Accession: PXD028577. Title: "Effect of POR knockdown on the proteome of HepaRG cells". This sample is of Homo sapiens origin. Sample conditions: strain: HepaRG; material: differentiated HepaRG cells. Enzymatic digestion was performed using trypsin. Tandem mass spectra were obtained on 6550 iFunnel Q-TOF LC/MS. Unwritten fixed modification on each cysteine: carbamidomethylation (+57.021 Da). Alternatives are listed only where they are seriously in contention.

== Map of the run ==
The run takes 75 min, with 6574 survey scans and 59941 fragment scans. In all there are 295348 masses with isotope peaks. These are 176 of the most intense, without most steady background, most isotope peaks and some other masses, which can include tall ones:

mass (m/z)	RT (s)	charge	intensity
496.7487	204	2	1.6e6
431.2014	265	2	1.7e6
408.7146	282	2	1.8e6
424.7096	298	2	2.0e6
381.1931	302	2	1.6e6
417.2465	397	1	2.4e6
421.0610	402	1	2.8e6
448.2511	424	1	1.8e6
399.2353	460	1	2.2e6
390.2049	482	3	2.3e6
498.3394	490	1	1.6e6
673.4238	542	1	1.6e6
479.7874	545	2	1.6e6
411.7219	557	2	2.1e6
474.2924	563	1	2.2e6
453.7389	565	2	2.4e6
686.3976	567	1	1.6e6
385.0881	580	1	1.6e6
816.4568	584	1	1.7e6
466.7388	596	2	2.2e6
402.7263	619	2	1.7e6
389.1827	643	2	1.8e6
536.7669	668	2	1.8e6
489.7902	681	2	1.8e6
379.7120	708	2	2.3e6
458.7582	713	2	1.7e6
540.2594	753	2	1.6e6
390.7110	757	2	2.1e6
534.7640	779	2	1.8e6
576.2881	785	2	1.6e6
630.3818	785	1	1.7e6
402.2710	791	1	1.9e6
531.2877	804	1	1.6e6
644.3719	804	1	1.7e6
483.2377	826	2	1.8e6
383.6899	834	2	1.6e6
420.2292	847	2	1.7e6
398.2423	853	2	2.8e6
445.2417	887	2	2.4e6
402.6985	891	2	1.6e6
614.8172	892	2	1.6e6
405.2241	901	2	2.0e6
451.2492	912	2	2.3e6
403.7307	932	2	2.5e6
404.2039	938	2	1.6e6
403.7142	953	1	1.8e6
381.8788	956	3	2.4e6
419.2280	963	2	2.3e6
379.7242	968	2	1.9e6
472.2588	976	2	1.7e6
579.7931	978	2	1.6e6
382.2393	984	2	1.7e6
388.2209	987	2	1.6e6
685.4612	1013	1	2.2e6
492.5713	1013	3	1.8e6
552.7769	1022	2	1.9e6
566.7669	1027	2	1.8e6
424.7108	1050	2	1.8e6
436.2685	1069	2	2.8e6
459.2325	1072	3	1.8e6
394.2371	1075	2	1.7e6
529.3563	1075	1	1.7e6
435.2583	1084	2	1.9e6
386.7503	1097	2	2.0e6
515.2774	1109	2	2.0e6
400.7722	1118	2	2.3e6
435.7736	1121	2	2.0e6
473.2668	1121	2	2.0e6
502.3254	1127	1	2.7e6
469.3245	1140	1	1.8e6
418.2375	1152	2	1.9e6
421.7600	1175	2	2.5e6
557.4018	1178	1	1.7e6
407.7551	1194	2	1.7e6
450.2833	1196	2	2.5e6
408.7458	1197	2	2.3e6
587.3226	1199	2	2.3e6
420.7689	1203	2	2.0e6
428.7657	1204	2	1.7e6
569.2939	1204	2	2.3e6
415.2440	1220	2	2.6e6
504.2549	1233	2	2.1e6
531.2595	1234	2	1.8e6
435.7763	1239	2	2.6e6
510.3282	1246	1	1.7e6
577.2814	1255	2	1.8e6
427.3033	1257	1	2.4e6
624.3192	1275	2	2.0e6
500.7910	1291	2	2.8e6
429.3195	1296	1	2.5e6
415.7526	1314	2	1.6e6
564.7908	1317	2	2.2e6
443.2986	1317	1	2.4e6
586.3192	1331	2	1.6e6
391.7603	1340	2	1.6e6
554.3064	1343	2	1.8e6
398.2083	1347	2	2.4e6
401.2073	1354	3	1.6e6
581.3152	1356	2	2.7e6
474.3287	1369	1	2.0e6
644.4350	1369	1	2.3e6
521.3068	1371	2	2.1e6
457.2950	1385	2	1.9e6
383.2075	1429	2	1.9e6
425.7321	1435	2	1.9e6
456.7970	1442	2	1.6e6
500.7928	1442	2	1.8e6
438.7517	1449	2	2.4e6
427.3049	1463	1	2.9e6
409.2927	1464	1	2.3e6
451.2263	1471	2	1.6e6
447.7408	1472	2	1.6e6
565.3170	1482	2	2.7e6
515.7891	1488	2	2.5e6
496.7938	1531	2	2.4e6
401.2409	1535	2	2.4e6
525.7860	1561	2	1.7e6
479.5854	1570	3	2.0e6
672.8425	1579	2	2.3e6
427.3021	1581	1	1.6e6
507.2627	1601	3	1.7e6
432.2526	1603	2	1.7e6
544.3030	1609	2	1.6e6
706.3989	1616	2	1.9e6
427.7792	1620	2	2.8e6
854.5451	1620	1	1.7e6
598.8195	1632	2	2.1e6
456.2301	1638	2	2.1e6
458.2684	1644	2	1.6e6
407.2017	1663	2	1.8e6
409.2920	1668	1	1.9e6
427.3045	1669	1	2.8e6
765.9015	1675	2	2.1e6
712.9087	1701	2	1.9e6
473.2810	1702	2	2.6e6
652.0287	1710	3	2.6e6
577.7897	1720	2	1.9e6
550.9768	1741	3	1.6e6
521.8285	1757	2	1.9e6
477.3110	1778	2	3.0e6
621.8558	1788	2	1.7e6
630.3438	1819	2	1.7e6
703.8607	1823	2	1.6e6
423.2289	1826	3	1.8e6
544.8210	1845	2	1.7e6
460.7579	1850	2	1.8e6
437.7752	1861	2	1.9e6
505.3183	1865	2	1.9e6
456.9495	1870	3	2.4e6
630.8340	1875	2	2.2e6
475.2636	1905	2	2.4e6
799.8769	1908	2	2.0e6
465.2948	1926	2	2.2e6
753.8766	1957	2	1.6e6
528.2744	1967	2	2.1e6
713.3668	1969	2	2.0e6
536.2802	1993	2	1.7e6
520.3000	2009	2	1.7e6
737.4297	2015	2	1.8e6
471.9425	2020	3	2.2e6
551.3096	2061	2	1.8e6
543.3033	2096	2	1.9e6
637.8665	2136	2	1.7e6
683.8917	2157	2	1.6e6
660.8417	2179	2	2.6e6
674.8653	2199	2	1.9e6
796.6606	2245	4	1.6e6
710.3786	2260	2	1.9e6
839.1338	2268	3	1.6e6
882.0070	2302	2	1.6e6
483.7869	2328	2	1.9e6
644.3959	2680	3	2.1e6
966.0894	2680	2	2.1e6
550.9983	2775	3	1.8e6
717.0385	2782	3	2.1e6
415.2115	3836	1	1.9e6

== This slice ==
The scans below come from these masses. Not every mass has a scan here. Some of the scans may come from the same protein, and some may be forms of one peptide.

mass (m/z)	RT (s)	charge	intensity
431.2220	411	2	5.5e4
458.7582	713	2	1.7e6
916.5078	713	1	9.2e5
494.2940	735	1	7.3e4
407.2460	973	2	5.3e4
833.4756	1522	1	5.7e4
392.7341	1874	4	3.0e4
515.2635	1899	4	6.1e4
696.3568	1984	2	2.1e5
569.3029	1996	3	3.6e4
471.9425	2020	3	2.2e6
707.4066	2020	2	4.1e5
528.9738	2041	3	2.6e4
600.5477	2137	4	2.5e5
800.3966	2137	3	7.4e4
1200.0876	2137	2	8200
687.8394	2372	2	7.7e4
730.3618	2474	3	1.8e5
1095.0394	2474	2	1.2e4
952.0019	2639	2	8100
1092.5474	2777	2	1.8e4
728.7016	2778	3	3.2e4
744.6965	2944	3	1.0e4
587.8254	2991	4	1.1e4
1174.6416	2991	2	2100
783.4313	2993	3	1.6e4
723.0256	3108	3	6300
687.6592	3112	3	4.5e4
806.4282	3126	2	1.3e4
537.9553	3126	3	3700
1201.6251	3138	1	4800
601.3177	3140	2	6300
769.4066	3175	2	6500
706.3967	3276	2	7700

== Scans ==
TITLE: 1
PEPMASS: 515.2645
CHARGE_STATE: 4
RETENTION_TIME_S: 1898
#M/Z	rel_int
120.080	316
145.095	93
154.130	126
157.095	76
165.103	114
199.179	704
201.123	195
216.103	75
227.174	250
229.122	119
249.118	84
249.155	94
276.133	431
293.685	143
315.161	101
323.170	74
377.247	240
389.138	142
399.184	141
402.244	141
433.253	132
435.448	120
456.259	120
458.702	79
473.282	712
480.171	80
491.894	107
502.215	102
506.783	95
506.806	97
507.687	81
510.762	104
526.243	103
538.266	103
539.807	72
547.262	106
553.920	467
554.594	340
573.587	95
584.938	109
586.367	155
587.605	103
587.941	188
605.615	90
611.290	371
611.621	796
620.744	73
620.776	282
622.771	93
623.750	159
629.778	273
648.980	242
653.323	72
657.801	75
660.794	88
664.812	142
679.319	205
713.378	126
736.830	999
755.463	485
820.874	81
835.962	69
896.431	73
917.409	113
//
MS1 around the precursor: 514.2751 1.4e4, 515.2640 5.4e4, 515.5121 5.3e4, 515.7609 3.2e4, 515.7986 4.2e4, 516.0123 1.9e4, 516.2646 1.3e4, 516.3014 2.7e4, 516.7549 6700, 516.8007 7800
First choice: ILATPPQEDAPSVDIANIR and a potassium ion in place of a proton (+37.956 Da), position not fixed by the fragments
Chance of being right: 0.40
Could also be: none of these 0.60
From: Transketolase (TKT, P29401), if the peptide is right
Matched peaks:
402.244 y3
473.282 y4
586.367 y5
293.685 y5++
227.174 b2
456.259 y4-NH3
660.794 y12-NH3++
199.179 a2
510.762 prec-H2O++++

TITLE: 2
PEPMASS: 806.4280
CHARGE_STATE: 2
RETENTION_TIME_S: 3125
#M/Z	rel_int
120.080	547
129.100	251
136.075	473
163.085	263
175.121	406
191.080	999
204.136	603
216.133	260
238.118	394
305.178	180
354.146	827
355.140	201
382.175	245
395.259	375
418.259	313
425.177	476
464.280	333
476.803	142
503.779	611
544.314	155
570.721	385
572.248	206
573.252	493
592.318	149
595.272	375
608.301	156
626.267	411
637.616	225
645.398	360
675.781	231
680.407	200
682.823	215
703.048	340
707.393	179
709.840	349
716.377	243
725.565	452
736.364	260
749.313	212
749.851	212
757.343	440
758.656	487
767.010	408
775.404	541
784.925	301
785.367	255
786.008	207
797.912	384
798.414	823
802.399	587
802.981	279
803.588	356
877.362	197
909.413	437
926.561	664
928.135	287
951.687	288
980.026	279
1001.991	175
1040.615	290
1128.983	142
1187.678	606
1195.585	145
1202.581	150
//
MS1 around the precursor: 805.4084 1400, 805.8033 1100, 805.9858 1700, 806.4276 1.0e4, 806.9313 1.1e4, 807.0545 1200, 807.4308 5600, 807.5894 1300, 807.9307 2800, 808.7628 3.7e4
First choice: (+43.01)-FYAFNPLAGGLLTGK
Chance of being right: 0.90
From: Aldo-keto reductase family 7 member A3 (AKR7A3, O95154)
Matched peaks:
204.136 y2
305.178 y3
418.259 y4
645.398 y7
926.561 y10
1040.615 y11
1187.678 y12
191.080 b1
354.146 b2
425.177 b3
572.248 b4
163.085 a1
797.912 prec-NH3++
382.175 int(YAF)
120.080 F immonium
136.075 Y immonium

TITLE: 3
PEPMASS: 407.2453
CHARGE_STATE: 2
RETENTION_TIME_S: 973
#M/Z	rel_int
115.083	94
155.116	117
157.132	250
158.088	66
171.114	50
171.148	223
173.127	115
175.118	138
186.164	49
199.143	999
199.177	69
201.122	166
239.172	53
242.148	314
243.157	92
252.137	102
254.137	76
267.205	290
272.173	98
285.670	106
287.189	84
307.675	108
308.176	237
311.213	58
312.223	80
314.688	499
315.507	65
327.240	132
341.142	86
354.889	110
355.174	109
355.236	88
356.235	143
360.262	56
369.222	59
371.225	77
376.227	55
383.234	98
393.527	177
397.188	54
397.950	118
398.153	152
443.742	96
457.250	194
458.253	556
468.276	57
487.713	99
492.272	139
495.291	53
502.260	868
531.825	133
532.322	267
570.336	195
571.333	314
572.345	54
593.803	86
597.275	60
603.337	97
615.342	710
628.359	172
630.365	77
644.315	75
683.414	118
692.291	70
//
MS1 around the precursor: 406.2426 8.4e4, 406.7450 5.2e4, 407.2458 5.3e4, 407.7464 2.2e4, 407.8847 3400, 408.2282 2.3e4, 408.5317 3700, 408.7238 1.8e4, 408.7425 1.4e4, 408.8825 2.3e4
First choice: VVIPTER
Chance of being right: 0.50
Could also be: VVLETPR 0.05; none of these 0.45
Matched peaks, assuming the first:
175.118 y1
502.260 y4
615.342 y5
308.176 y5++
199.143 b2
312.223 b3
171.148 a2
Probable second peptide in the scan: AGLLGQPR (2+), giving b3 242.148, y4 457.250, y5 570.336, y6 683.414

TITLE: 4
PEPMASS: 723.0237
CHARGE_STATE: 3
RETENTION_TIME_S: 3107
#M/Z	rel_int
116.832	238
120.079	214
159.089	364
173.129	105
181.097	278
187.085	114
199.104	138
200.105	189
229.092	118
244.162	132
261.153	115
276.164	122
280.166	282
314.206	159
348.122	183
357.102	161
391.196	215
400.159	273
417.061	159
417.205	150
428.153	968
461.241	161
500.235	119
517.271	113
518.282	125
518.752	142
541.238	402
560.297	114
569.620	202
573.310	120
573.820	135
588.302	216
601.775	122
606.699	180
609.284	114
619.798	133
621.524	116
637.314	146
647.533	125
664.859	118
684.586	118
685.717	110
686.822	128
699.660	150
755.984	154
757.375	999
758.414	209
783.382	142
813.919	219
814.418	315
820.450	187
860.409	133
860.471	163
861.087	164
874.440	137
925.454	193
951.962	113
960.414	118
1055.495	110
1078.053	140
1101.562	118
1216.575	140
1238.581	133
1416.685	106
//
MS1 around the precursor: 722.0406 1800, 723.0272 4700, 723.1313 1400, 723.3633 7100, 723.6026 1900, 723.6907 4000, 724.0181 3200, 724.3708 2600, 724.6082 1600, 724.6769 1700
First choice: SN(-17.03)GWILPTVYQGMYNAITR
Chance of being right: 0.35
Could also be: none of these 0.65
From: Aldo-keto reductase family 7 member A3 (AKR7A3, O95154), if the peptide is right
Matched peaks:
276.164 y2
925.454 y8
1216.575 y10
1416.685 y12
757.375 y13++
813.919 y14++
428.153 b4
541.238 b5
518.752 y9-NH3++
400.159 a4
391.196 int(VYQ)
461.241 int(PTVY)
159.089 W immonium
814.418 y14++ 13C

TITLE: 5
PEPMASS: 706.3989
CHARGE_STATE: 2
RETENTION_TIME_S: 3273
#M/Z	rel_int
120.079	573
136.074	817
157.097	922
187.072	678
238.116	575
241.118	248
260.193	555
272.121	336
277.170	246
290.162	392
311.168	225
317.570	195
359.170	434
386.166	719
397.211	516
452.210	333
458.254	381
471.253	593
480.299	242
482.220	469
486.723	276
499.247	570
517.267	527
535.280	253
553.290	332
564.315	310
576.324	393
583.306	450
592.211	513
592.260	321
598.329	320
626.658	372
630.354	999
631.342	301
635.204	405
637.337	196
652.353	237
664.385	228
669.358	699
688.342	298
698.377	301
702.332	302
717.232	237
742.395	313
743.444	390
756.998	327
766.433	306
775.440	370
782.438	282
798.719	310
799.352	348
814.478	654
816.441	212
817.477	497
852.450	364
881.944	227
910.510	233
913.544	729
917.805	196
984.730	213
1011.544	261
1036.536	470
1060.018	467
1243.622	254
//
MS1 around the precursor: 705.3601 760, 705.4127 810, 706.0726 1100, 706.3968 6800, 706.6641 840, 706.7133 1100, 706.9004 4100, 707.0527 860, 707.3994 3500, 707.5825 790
First choice: (+43.01)-LDNLVAILDINR
Chance of being right: 0.85
Could also be: none of these 0.15
From: Transketolase (TKT, P29401)
Matched peaks:
517.267 y4
630.354 y5
743.444 y6
814.478 y7
913.544 y8
157.097 b1
272.121 b2
386.166 b3
499.247 b4
598.329 b5
669.358 b6
782.438 b7
482.220 b4-NH3
471.253 a4

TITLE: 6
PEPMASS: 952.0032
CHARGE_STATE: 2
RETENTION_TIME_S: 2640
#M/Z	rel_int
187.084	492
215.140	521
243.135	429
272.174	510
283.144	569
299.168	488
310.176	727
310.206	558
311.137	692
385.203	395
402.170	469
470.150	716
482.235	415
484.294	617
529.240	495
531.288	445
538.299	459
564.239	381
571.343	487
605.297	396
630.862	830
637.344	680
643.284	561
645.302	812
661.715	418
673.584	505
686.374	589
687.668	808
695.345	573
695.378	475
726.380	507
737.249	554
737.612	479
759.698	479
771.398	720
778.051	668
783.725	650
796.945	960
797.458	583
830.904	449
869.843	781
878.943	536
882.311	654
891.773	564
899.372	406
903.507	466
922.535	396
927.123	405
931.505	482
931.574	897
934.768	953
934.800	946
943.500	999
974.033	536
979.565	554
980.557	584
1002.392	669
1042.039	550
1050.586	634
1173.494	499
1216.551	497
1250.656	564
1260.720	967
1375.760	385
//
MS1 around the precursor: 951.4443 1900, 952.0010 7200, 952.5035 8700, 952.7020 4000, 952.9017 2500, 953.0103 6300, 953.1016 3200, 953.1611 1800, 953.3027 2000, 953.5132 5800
First choice: FYAFNPLAGGLLTGK(+43.01)YK
Chance of being right: 0.85
Could also be: none of these 0.15
From: Aldo-keto reductase family 7 member A3 (AKR7A3, O95154)
Matched peaks:
310.176 y2
538.299 y4
922.535 y8
979.565 y9
1050.586 y10
1260.720 y12
630.862 y12++
796.945 y15++
311.137 b2
529.240 b4
643.284 b5
878.943 b16++
283.144 a2
943.500 prec-NH3++
299.168 int(LAGG)

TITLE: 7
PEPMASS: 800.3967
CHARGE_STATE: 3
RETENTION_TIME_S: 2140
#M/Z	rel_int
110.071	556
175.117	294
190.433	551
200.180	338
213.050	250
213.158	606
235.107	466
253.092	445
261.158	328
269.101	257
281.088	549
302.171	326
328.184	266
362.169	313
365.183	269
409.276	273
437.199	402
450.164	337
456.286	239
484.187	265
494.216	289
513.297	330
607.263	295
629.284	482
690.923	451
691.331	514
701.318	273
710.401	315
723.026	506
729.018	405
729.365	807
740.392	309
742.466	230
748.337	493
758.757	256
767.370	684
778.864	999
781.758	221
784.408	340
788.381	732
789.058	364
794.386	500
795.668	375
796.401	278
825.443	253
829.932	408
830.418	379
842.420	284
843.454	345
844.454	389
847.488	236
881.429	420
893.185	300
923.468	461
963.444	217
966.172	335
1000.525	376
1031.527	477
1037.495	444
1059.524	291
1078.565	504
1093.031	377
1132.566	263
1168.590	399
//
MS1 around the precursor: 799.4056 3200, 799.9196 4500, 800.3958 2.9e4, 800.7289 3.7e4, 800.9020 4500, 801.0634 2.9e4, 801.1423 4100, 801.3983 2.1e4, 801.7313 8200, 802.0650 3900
First choice: VDLFYLHMPDHSTPVEETLR
Chance of being right: 0.90
From: Aldo-keto reductase family 7 member A3 (AKR7A3, O95154)
Matched peaks:
175.117 y1
843.454 y7
1031.527 y9
1168.590 y10
881.429 y15++
691.331 y17+++
1093.031 y18++
767.370 y19+++
328.184 b3
778.864 b13++
729.365 y6-NH3
825.443 y7-H2O
794.386 prec-H2O+++
110.071 H immonium

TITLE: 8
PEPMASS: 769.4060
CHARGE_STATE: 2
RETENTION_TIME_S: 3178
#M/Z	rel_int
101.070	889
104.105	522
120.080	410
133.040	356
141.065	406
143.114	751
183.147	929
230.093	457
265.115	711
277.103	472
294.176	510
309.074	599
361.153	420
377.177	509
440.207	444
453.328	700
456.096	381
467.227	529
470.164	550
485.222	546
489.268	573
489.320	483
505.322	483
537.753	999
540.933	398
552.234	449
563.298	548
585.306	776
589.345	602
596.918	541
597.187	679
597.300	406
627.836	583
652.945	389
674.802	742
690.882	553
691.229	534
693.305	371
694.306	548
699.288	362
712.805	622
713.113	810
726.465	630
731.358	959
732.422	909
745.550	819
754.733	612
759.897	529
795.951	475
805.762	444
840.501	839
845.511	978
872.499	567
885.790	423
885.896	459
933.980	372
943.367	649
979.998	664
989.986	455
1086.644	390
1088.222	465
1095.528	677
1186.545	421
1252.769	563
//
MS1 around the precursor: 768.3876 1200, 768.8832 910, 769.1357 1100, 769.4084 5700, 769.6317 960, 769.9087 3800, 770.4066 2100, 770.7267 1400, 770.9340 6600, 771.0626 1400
First choice: (+43.01)-TFCQLILDPIFK
Chance of being right: 0.25
Could also be: none of these 0.75
From: Elongation factor 2 (EEF2, P13639), if the peptide is right
Matched peaks:
294.176 y2
732.422 y6
845.511 y7
1086.644 y9
693.305 b5
101.070 Q immonium
120.080 F immonium
133.040 C(cam) immonium

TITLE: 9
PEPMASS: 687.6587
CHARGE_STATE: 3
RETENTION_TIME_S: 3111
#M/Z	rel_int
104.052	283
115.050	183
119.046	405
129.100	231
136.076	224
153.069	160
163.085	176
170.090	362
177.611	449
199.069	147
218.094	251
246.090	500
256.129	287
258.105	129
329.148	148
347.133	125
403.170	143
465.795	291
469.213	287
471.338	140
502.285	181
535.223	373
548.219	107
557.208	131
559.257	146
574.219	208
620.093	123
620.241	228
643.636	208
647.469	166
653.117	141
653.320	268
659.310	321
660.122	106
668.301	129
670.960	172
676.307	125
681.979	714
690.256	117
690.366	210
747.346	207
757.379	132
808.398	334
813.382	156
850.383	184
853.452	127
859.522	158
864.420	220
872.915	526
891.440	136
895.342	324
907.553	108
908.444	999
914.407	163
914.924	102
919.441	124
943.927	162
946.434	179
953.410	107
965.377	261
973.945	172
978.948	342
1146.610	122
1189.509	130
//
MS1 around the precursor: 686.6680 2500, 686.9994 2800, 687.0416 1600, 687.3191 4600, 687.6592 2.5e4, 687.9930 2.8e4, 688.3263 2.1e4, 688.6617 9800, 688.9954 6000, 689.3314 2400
First choice: no peptide assigned

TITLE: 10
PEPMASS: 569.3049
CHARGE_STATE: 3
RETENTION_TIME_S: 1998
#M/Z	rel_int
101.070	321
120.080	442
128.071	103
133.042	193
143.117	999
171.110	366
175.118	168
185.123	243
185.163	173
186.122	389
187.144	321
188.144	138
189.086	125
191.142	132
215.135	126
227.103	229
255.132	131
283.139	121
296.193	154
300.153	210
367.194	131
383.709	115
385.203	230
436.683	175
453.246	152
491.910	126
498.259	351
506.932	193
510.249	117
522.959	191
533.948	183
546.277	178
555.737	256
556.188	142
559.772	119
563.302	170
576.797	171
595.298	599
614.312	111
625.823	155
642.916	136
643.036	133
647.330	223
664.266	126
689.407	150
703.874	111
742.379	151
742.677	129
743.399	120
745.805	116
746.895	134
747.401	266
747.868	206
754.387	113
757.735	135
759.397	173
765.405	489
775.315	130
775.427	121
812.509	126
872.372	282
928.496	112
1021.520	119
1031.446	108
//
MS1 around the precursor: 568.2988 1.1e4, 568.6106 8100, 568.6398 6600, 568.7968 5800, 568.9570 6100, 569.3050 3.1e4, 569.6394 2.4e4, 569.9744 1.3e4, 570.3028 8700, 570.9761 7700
First choice: AVELAANTK(+43.01)GICFIR
Chance of being right: 0.25
Could also be: none of these 0.75
From: Transketolase (TKT, P29401), if the peptide is right
Matched peaks:
175.118 y1
595.298 y4
765.405 y6
647.330 y11++
703.874 y12++
171.110 b2
300.153 b3
759.397 y13-H2O++
143.117 a2
563.302 prec-H2O+++
385.203 int(ELAA)
120.080 F immonium
133.042 C(cam) immonium

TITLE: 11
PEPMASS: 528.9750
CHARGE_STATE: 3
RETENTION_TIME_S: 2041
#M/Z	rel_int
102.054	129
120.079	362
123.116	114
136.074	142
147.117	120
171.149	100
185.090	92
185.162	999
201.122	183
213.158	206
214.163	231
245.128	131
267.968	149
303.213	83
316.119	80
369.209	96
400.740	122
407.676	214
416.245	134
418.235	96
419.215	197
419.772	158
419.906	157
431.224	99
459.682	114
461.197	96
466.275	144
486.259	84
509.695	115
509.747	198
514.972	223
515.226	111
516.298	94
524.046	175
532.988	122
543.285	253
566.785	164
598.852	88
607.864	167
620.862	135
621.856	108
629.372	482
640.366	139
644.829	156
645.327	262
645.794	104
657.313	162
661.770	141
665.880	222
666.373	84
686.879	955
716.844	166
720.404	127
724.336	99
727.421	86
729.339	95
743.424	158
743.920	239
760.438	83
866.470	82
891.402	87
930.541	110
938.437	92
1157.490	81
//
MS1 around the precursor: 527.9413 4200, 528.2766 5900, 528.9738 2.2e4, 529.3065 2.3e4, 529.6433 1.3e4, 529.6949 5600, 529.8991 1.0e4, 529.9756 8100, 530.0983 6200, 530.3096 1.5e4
First choice: VLDPFTIK(+43.01)PLDRK
Chance of being right: 0.30
Could also be: none of these 0.70
From: Transketolase (TKT, P29401), if the peptide is right
Matched peaks:
303.213 y2
418.235 y3
629.372 y10++
686.879 y11++
743.424 y12++
213.158 b2
620.862 y10-NH3++
185.162 a2
120.079 F immonium
743.920 y12++ 13C

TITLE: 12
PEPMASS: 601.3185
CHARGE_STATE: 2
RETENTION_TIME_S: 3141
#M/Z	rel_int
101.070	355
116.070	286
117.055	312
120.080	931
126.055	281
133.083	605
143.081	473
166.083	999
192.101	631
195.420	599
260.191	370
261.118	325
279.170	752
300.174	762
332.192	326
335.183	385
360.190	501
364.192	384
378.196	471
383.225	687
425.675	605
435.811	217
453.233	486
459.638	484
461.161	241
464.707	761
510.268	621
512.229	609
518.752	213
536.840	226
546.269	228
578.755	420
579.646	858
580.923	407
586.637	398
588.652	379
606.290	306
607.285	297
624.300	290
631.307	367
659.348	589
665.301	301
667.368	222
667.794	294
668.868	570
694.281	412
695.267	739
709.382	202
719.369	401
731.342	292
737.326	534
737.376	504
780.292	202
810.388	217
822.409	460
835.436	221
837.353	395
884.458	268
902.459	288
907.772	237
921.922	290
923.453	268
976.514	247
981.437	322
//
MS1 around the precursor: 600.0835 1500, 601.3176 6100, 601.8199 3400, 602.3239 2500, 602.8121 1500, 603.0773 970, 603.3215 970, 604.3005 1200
First choice: IWPYVYTLF
Chance of being right: 0.98
From: Adenylate kinase 4, mitochondrial (AK4, P27144)
Matched peaks:
166.083 y1
279.170 y2
902.459 y7
300.174 b2
659.348 b5
822.409 b6
923.453 b7
884.458 y7-H2O
120.080 F immonium

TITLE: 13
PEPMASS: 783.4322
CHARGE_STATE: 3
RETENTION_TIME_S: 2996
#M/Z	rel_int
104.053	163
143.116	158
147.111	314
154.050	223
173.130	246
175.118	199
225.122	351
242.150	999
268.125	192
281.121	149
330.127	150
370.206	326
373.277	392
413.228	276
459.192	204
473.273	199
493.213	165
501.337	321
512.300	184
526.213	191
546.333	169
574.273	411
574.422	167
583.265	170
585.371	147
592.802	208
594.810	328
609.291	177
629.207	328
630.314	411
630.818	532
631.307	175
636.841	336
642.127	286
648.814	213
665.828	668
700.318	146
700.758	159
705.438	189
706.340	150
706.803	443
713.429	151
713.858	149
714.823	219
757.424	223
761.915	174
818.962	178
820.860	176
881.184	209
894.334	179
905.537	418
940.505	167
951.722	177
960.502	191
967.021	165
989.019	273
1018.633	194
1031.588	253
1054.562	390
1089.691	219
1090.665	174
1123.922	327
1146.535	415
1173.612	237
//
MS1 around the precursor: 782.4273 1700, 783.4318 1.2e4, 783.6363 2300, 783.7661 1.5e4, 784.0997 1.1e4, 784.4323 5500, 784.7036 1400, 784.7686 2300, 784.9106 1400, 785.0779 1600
First choice: FRLENDLEELALYQIQLLK
Chance of being right: 0.90
From: Bifunctional coenzyme A synthase (COASY, Q13057)
Matched peaks:
147.111 y1
373.277 y3
501.337 y4
905.537 y7
1018.633 y8
1146.535 b9
630.314 b10++
665.828 b11++
713.858 b12-NH3++
630.818 b10++ 13C

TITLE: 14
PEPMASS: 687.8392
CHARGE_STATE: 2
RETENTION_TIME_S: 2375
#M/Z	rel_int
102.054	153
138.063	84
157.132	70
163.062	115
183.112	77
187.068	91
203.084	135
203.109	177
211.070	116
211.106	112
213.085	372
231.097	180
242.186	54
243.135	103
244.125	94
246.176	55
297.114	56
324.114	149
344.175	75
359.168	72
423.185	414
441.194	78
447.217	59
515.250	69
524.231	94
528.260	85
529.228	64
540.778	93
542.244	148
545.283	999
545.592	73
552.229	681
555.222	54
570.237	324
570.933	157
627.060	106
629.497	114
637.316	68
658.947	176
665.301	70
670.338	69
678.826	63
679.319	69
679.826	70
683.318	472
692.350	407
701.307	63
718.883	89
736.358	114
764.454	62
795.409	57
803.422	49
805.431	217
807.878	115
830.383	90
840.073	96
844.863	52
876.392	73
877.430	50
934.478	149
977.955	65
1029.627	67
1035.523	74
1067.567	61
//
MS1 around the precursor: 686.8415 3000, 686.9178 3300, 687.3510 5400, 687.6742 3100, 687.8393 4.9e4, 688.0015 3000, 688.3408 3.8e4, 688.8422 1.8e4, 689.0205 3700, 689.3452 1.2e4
First choice: (-17.03)-QVETELFPCLR
Chance of being right: 0.99
From: Aldo-keto reductase family 7 member A3 (AKR7A3, O95154) (or a close relative)
Matched peaks:
545.283 y4
692.350 y5
805.431 y6
934.478 y7
1035.523 y8
211.106 b2
441.194 b4
570.237 b5
683.318 b6
830.383 b7
528.260 y4-NH3
423.185 b4-H2O
552.229 b5-H2O
665.301 b6-H2O
183.112 a2
542.244 a5
678.826 prec-H2O++
679.319 prec-NH3++
213.085 int(ET-H2O)
231.097 int(ET)
243.135 int(EL)
102.054 E immonium
679.826 prec-NH3++ 13C

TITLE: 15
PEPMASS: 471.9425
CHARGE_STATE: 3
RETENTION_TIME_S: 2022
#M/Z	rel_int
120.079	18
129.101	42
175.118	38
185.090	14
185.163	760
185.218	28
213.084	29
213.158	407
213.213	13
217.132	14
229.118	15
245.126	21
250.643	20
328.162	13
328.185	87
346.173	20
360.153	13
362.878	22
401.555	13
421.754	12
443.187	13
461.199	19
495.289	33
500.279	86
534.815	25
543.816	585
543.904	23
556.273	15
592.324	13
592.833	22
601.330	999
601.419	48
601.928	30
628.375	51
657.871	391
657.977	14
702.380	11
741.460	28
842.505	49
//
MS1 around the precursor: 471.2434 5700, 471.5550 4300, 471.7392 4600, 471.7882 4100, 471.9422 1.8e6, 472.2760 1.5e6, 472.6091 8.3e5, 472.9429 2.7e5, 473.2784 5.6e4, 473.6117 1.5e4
First choice: VLDPFTIKPLDR
Chance of being right: 0.99
From: Transketolase (TKT, P29401)
Matched peaks:
175.118 y1
500.279 y4
250.643 y4++
628.375 y5
741.460 y6
842.505 y7
421.754 y7++
495.289 y8++
543.816 y9++
362.878 y9+++
601.330 y10++
657.871 y11++
213.158 b2
328.185 b3
534.815 y9-H2O++
592.324 y10-H2O++
185.163 a2
185.090 int(DP-CO)
213.084 int(DP)
217.132 int(PF-CO)
229.118 int(LD)
245.126 int(PF)
328.162 int(PFT-H2O)
346.173 int(PFT)
360.153 int(DPF)
461.199 int(DPFT)
120.079 F immonium

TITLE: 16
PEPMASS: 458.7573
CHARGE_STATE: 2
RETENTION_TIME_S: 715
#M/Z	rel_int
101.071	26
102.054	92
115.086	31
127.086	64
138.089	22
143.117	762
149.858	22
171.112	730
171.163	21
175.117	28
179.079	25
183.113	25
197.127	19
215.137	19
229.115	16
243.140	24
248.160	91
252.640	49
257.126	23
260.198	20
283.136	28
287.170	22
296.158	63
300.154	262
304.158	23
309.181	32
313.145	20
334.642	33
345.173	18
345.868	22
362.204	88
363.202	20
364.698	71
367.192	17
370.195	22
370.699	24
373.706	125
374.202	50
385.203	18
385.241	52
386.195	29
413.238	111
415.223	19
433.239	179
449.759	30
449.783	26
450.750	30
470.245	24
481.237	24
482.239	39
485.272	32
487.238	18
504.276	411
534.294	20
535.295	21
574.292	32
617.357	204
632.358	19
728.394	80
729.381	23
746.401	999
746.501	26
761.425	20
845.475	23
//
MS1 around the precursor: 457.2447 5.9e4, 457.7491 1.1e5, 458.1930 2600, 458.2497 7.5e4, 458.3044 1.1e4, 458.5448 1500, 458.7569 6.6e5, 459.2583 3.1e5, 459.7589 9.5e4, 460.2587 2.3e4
First choice: AVELAANTK
Chance of being right: 0.99
From: Transketolase (TKT, P29401)
Matched peaks:
248.160 y2
362.204 y3
433.239 y4
504.276 y5
252.640 y5++
617.357 y6
309.181 y6++
746.401 y7
373.706 y7++
845.475 y8
171.112 b2
300.154 b3
413.238 b4
345.173 y3-NH3
415.223 y4-H2O
728.394 y7-H2O
729.381 y7-NH3
364.698 y7-H2O++
143.117 a2
385.241 a4
229.115 int(VE)
257.126 int(AAN)
102.054 E immonium

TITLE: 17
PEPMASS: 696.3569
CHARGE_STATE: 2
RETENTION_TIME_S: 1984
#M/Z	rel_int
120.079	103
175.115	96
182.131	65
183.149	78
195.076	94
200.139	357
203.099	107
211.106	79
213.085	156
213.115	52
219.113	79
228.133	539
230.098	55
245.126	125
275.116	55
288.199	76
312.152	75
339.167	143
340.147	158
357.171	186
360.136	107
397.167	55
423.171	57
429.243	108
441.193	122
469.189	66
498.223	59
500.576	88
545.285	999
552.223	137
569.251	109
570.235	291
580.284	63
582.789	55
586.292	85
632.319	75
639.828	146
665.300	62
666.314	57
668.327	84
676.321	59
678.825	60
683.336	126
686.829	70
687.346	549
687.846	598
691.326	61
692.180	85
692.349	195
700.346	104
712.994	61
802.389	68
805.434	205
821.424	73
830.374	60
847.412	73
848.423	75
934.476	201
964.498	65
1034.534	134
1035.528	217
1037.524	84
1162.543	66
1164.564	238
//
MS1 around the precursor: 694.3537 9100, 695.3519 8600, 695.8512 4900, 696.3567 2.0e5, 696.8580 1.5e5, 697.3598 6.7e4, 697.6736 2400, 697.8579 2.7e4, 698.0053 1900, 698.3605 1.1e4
Relative to scan 14, this peptide measures about 17.04 Da heavier. Recurring here: scan 14's y4, y5, y6, y7 and y8. Moved by the same mass: that scan's b6 to 700.346, b7 to 847.412.
First choice: QVETELFPCLR
Chance of being right: 0.90
From: Aldo-keto reductase family 7 member A3 (AKR7A3, O95154) (or a close relative)
Matched peaks:
175.115 y1
288.199 y2
545.285 y4
692.349 y5
805.434 y6
934.476 y7
1035.528 y8
1164.564 y9
582.789 y9++
632.319 y10++
228.133 b2
357.171 b3
700.346 b6
847.412 b7
211.106 b2-NH3
339.167 b3-H2O
340.147 b3-NH3
441.193 b4-NH3
569.251 b5-H2O
570.235 b5-NH3
200.139 a2
687.346 prec-H2O++
245.126 int(FP)
360.136 int(ETE)
120.079 F immonium
687.846 prec-H2O++ 13C
848.423 b7 13C

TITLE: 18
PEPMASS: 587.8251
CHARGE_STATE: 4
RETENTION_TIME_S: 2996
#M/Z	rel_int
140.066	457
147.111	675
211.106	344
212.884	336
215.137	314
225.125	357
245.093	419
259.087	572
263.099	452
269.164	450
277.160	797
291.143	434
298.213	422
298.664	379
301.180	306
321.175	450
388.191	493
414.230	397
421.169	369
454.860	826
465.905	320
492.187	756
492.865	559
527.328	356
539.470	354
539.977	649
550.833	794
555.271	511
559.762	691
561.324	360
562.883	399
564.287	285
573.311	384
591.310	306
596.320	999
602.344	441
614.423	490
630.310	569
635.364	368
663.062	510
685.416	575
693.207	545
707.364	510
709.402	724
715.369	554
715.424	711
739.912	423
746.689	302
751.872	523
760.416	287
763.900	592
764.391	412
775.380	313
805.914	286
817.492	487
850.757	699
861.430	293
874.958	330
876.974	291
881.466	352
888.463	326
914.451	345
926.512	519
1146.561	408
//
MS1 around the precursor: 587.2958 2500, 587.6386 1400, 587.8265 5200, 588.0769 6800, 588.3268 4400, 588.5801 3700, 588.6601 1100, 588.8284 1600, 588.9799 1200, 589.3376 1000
The same neutral mass as scan 13, in a different charge state and at about the same time. Recurring here: that scan's b9, b10++ and y1.
First choice: FRLENDLEELALYQIQLLK
Chance of being right: 0.90
From: Bifunctional coenzyme A synthase (COASY, Q13057)
Matched peaks:
147.111 y1
614.423 y5
775.380 b6
388.191 b6++
888.463 b7
1146.561 b9
630.310 b10++

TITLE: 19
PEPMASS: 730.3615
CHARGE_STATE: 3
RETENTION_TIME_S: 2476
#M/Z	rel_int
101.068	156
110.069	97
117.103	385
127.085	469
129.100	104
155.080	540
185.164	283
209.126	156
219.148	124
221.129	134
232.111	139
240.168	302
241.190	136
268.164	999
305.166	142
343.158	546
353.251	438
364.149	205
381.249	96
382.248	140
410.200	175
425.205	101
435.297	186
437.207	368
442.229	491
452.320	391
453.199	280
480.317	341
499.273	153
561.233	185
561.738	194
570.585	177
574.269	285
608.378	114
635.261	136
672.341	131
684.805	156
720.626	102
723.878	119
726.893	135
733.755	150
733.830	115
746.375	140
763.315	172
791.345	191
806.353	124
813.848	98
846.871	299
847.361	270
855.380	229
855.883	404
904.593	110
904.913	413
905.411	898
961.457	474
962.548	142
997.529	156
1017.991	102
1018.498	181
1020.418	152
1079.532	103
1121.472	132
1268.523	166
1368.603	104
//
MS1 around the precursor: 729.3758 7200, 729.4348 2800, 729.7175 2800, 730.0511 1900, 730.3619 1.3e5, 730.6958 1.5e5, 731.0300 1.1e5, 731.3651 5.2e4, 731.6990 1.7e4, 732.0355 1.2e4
First choice: GPLLVQDVVFTDEMAHFDR
Chance of being right: 0.99
From: Catalase (CAT, P04040)
Matched peaks:
437.207 y3
574.269 y4
453.199 y7++
1020.418 y8
1121.472 y9
561.233 y9++
1268.523 y10
733.830 y12++
791.345 y13++
855.380 y14++
904.913 y15++
961.457 y16++
1017.991 y17++
155.080 b2
268.164 b3
381.249 b4
480.317 b5
608.378 b6
846.871 y14-NH3++
127.085 a2
240.168 a3
353.251 a4
452.320 a5
343.158 int(VQD)
364.149 int(FTD)
442.229 int(VQDV)
110.069 H immonium
561.738 y9++ 13C
855.883 y14++ 13C
1018.498 y17++ 13C

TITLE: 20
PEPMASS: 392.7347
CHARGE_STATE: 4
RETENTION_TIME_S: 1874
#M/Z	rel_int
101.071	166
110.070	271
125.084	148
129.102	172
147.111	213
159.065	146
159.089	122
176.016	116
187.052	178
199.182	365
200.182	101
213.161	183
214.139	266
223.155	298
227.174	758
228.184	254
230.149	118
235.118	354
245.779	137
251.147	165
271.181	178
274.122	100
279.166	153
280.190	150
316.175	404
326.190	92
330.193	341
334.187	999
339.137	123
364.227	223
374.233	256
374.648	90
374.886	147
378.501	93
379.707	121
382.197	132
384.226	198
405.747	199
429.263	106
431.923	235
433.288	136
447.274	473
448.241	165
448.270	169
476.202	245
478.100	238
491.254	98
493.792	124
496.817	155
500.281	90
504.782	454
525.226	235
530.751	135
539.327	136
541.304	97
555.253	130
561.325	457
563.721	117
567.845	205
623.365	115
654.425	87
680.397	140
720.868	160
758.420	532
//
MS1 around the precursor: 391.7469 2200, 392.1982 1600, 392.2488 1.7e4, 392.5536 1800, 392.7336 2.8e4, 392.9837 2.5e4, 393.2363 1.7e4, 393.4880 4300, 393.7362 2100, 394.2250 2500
First choice: HPVLLLHPLGGWTK
Chance of being right: 0.99
From: Bifunctional 3'-phosphoadenosine 5'-phosphosulfate synthase 2 (PAPSS2, O95340)
Matched peaks:
147.111 y1
491.254 y4
758.420 y7
379.707 y7++
448.241 y8++
504.782 y9++
561.325 y10++
235.118 b2
334.187 b3
447.274 b4
405.747 b7++
539.327 b10++
567.845 b11++
129.102 y1-H2O
230.149 y2-H2O
316.175 b3-H2O
429.263 b4-H2O
110.070 H immonium
159.089 W immonium

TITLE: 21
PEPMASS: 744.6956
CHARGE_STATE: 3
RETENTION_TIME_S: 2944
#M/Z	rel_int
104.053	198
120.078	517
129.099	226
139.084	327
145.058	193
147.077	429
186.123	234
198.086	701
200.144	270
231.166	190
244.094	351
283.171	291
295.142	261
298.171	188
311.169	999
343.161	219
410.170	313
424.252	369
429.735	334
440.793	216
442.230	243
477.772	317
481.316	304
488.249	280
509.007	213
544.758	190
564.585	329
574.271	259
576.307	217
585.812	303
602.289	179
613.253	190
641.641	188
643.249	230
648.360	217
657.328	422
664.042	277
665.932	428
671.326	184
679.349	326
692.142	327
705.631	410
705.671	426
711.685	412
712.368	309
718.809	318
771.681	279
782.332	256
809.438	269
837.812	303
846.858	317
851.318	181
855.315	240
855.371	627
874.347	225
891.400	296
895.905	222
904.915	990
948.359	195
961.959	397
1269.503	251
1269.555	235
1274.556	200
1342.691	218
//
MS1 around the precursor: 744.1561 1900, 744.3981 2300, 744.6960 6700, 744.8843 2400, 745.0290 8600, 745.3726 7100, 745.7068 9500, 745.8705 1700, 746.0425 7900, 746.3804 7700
First choice: (+43.01)-GPLLVQDVVFTDEMAHFDR
Chance of being right: 0.35
Could also be: none of these 0.65
From: Catalase (CAT, P04040), if the peptide is right
Matched peaks:
574.271 y4
855.371 y14++
904.915 y15++
198.086 b2
311.169 b3
424.252 b4
782.332 y13-H2O++
846.858 y14-NH3++
895.905 y15-H2O++
283.171 a3
343.161 int(VQD)
104.053 M immonium
120.078 F immonium

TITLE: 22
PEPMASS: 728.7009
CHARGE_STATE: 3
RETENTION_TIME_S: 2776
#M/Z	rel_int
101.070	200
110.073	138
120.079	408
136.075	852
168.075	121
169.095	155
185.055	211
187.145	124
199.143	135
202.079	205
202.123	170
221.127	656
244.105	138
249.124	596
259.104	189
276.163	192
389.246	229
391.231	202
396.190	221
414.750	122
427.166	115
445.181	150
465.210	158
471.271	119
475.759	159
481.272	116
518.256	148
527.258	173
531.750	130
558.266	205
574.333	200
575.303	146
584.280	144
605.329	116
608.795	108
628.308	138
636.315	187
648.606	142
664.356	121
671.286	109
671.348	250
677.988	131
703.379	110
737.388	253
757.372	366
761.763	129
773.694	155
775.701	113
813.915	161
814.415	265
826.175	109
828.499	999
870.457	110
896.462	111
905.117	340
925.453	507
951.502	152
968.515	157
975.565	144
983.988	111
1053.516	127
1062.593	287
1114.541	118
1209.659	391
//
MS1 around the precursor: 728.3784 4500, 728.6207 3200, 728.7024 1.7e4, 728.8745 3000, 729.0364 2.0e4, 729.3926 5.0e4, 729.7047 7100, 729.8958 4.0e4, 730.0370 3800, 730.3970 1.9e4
First choice: SNGWILPTVYQGMYNAITR
Chance of being right: 0.99
From: Aldo-keto reductase family 7 member A3 (AKR7A3, O95154)
Matched peaks:
276.163 y2
389.246 y3
574.333 y5
737.388 y6
925.453 y8
1053.516 y9
527.258 y9++
608.795 y10++
757.372 y13++
813.915 y14++
870.457 y15++
202.079 b2
259.104 b3
445.181 b4
558.266 b5
671.348 b6
968.515 b9
518.256 y9-H2O++
185.055 b2-NH3
427.166 b4-H2O
951.502 b9-NH3
1114.541 b10-NH3
101.070 Q immonium
136.075 Y immonium
814.415 y14++ 13C
Probable second peptide in the scan: TFFSFPAVVAPFK (2+), giving b2 249.124, y3 391.231, b3 396.190, y8 828.499, y9 975.565, y10 1062.593, y11 1209.659

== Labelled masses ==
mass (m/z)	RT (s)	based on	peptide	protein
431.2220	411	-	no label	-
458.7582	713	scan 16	AVELAANTK	TKT
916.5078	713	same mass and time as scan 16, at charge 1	AVELAANTK	TKT
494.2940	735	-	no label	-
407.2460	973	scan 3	VVIPTER (uncertain)	-
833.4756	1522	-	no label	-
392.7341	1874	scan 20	HPVLLLHPLGGWTK	PAPSS2
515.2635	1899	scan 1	ILATPPQEDAPSVDIANIR with a potassium ion in place of a proton (+37.956 Da) (unlocalised) (only a guess)	TKT, if the peptide is right
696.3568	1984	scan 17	QVETELFPCLR	AKR7A3 (or a close relative)
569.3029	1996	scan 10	AVELAANTK(+43.01)GICFIR (only a guess)	TKT, if the peptide is right
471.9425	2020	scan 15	VLDPFTIKPLDR	TKT
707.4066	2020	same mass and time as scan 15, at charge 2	VLDPFTIKPLDR	TKT
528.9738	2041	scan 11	VLDPFTIK(+43.01)PLDRK (only a guess)	TKT, if the peptide is right
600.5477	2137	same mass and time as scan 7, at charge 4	VDLFYLHMPDHSTPVEETLR	AKR7A3
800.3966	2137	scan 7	VDLFYLHMPDHSTPVEETLR	AKR7A3
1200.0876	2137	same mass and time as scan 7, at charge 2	VDLFYLHMPDHSTPVEETLR	AKR7A3
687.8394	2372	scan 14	(-17.03)-QVETELFPCLR	AKR7A3 (or a close relative)
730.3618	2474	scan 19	GPLLVQDVVFTDEMAHFDR	CAT
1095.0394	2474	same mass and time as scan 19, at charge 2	GPLLVQDVVFTDEMAHFDR	CAT
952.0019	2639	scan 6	FYAFNPLAGGLLTGK(+43.01)YK	AKR7A3
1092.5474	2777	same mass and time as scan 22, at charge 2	SNGWILPTVYQGMYNAITR	AKR7A3
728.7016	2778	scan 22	SNGWILPTVYQGMYNAITR	AKR7A3
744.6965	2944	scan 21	(+43.01)-GPLLVQDVVFTDEMAHFDR (only a guess)	CAT, if the peptide is right
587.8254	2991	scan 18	FRLENDLEELALYQIQLLK	COASY
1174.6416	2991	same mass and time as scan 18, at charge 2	FRLENDLEELALYQIQLLK	COASY
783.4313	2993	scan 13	FRLENDLEELALYQIQLLK	COASY
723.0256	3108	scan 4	SN(-17.03)GWILPTVYQGMYNAITR (only a guess)	AKR7A3, if the peptide is right
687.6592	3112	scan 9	no label	-
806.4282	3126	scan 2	(+43.01)-FYAFNPLAGGLLTGK	AKR7A3
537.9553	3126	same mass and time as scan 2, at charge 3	(+43.01)-FYAFNPLAGGLLTGK	AKR7A3
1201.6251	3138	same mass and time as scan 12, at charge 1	IWPYVYTLF	AK4
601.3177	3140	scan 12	IWPYVYTLF	AK4
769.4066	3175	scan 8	(+43.01)-TFCQLILDPIFK (only a guess)	EEF2, if the peptide is right
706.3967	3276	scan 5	(+43.01)-LDNLVAILDINR	TKT

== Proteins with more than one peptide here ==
- Scans 2, 6, 7, 14, 17 and 22: 5 peptides of Aldo-keto reductase family 7 member A3 (AKR7A3, O95154). These scans cover residues 107-126, 159-188 and 194-210 of its 331 residues. 1 of the peptides could also come from a close relative. Scan 4 may belong here too.
- Scans 5, 15 and 16: 3 peptides of Transketolase (TKT, P29401). These scans cover residues 175-186, 457-465 and 531-542 of its 623 residues. Scans 1, 10 and 11 may belong here too.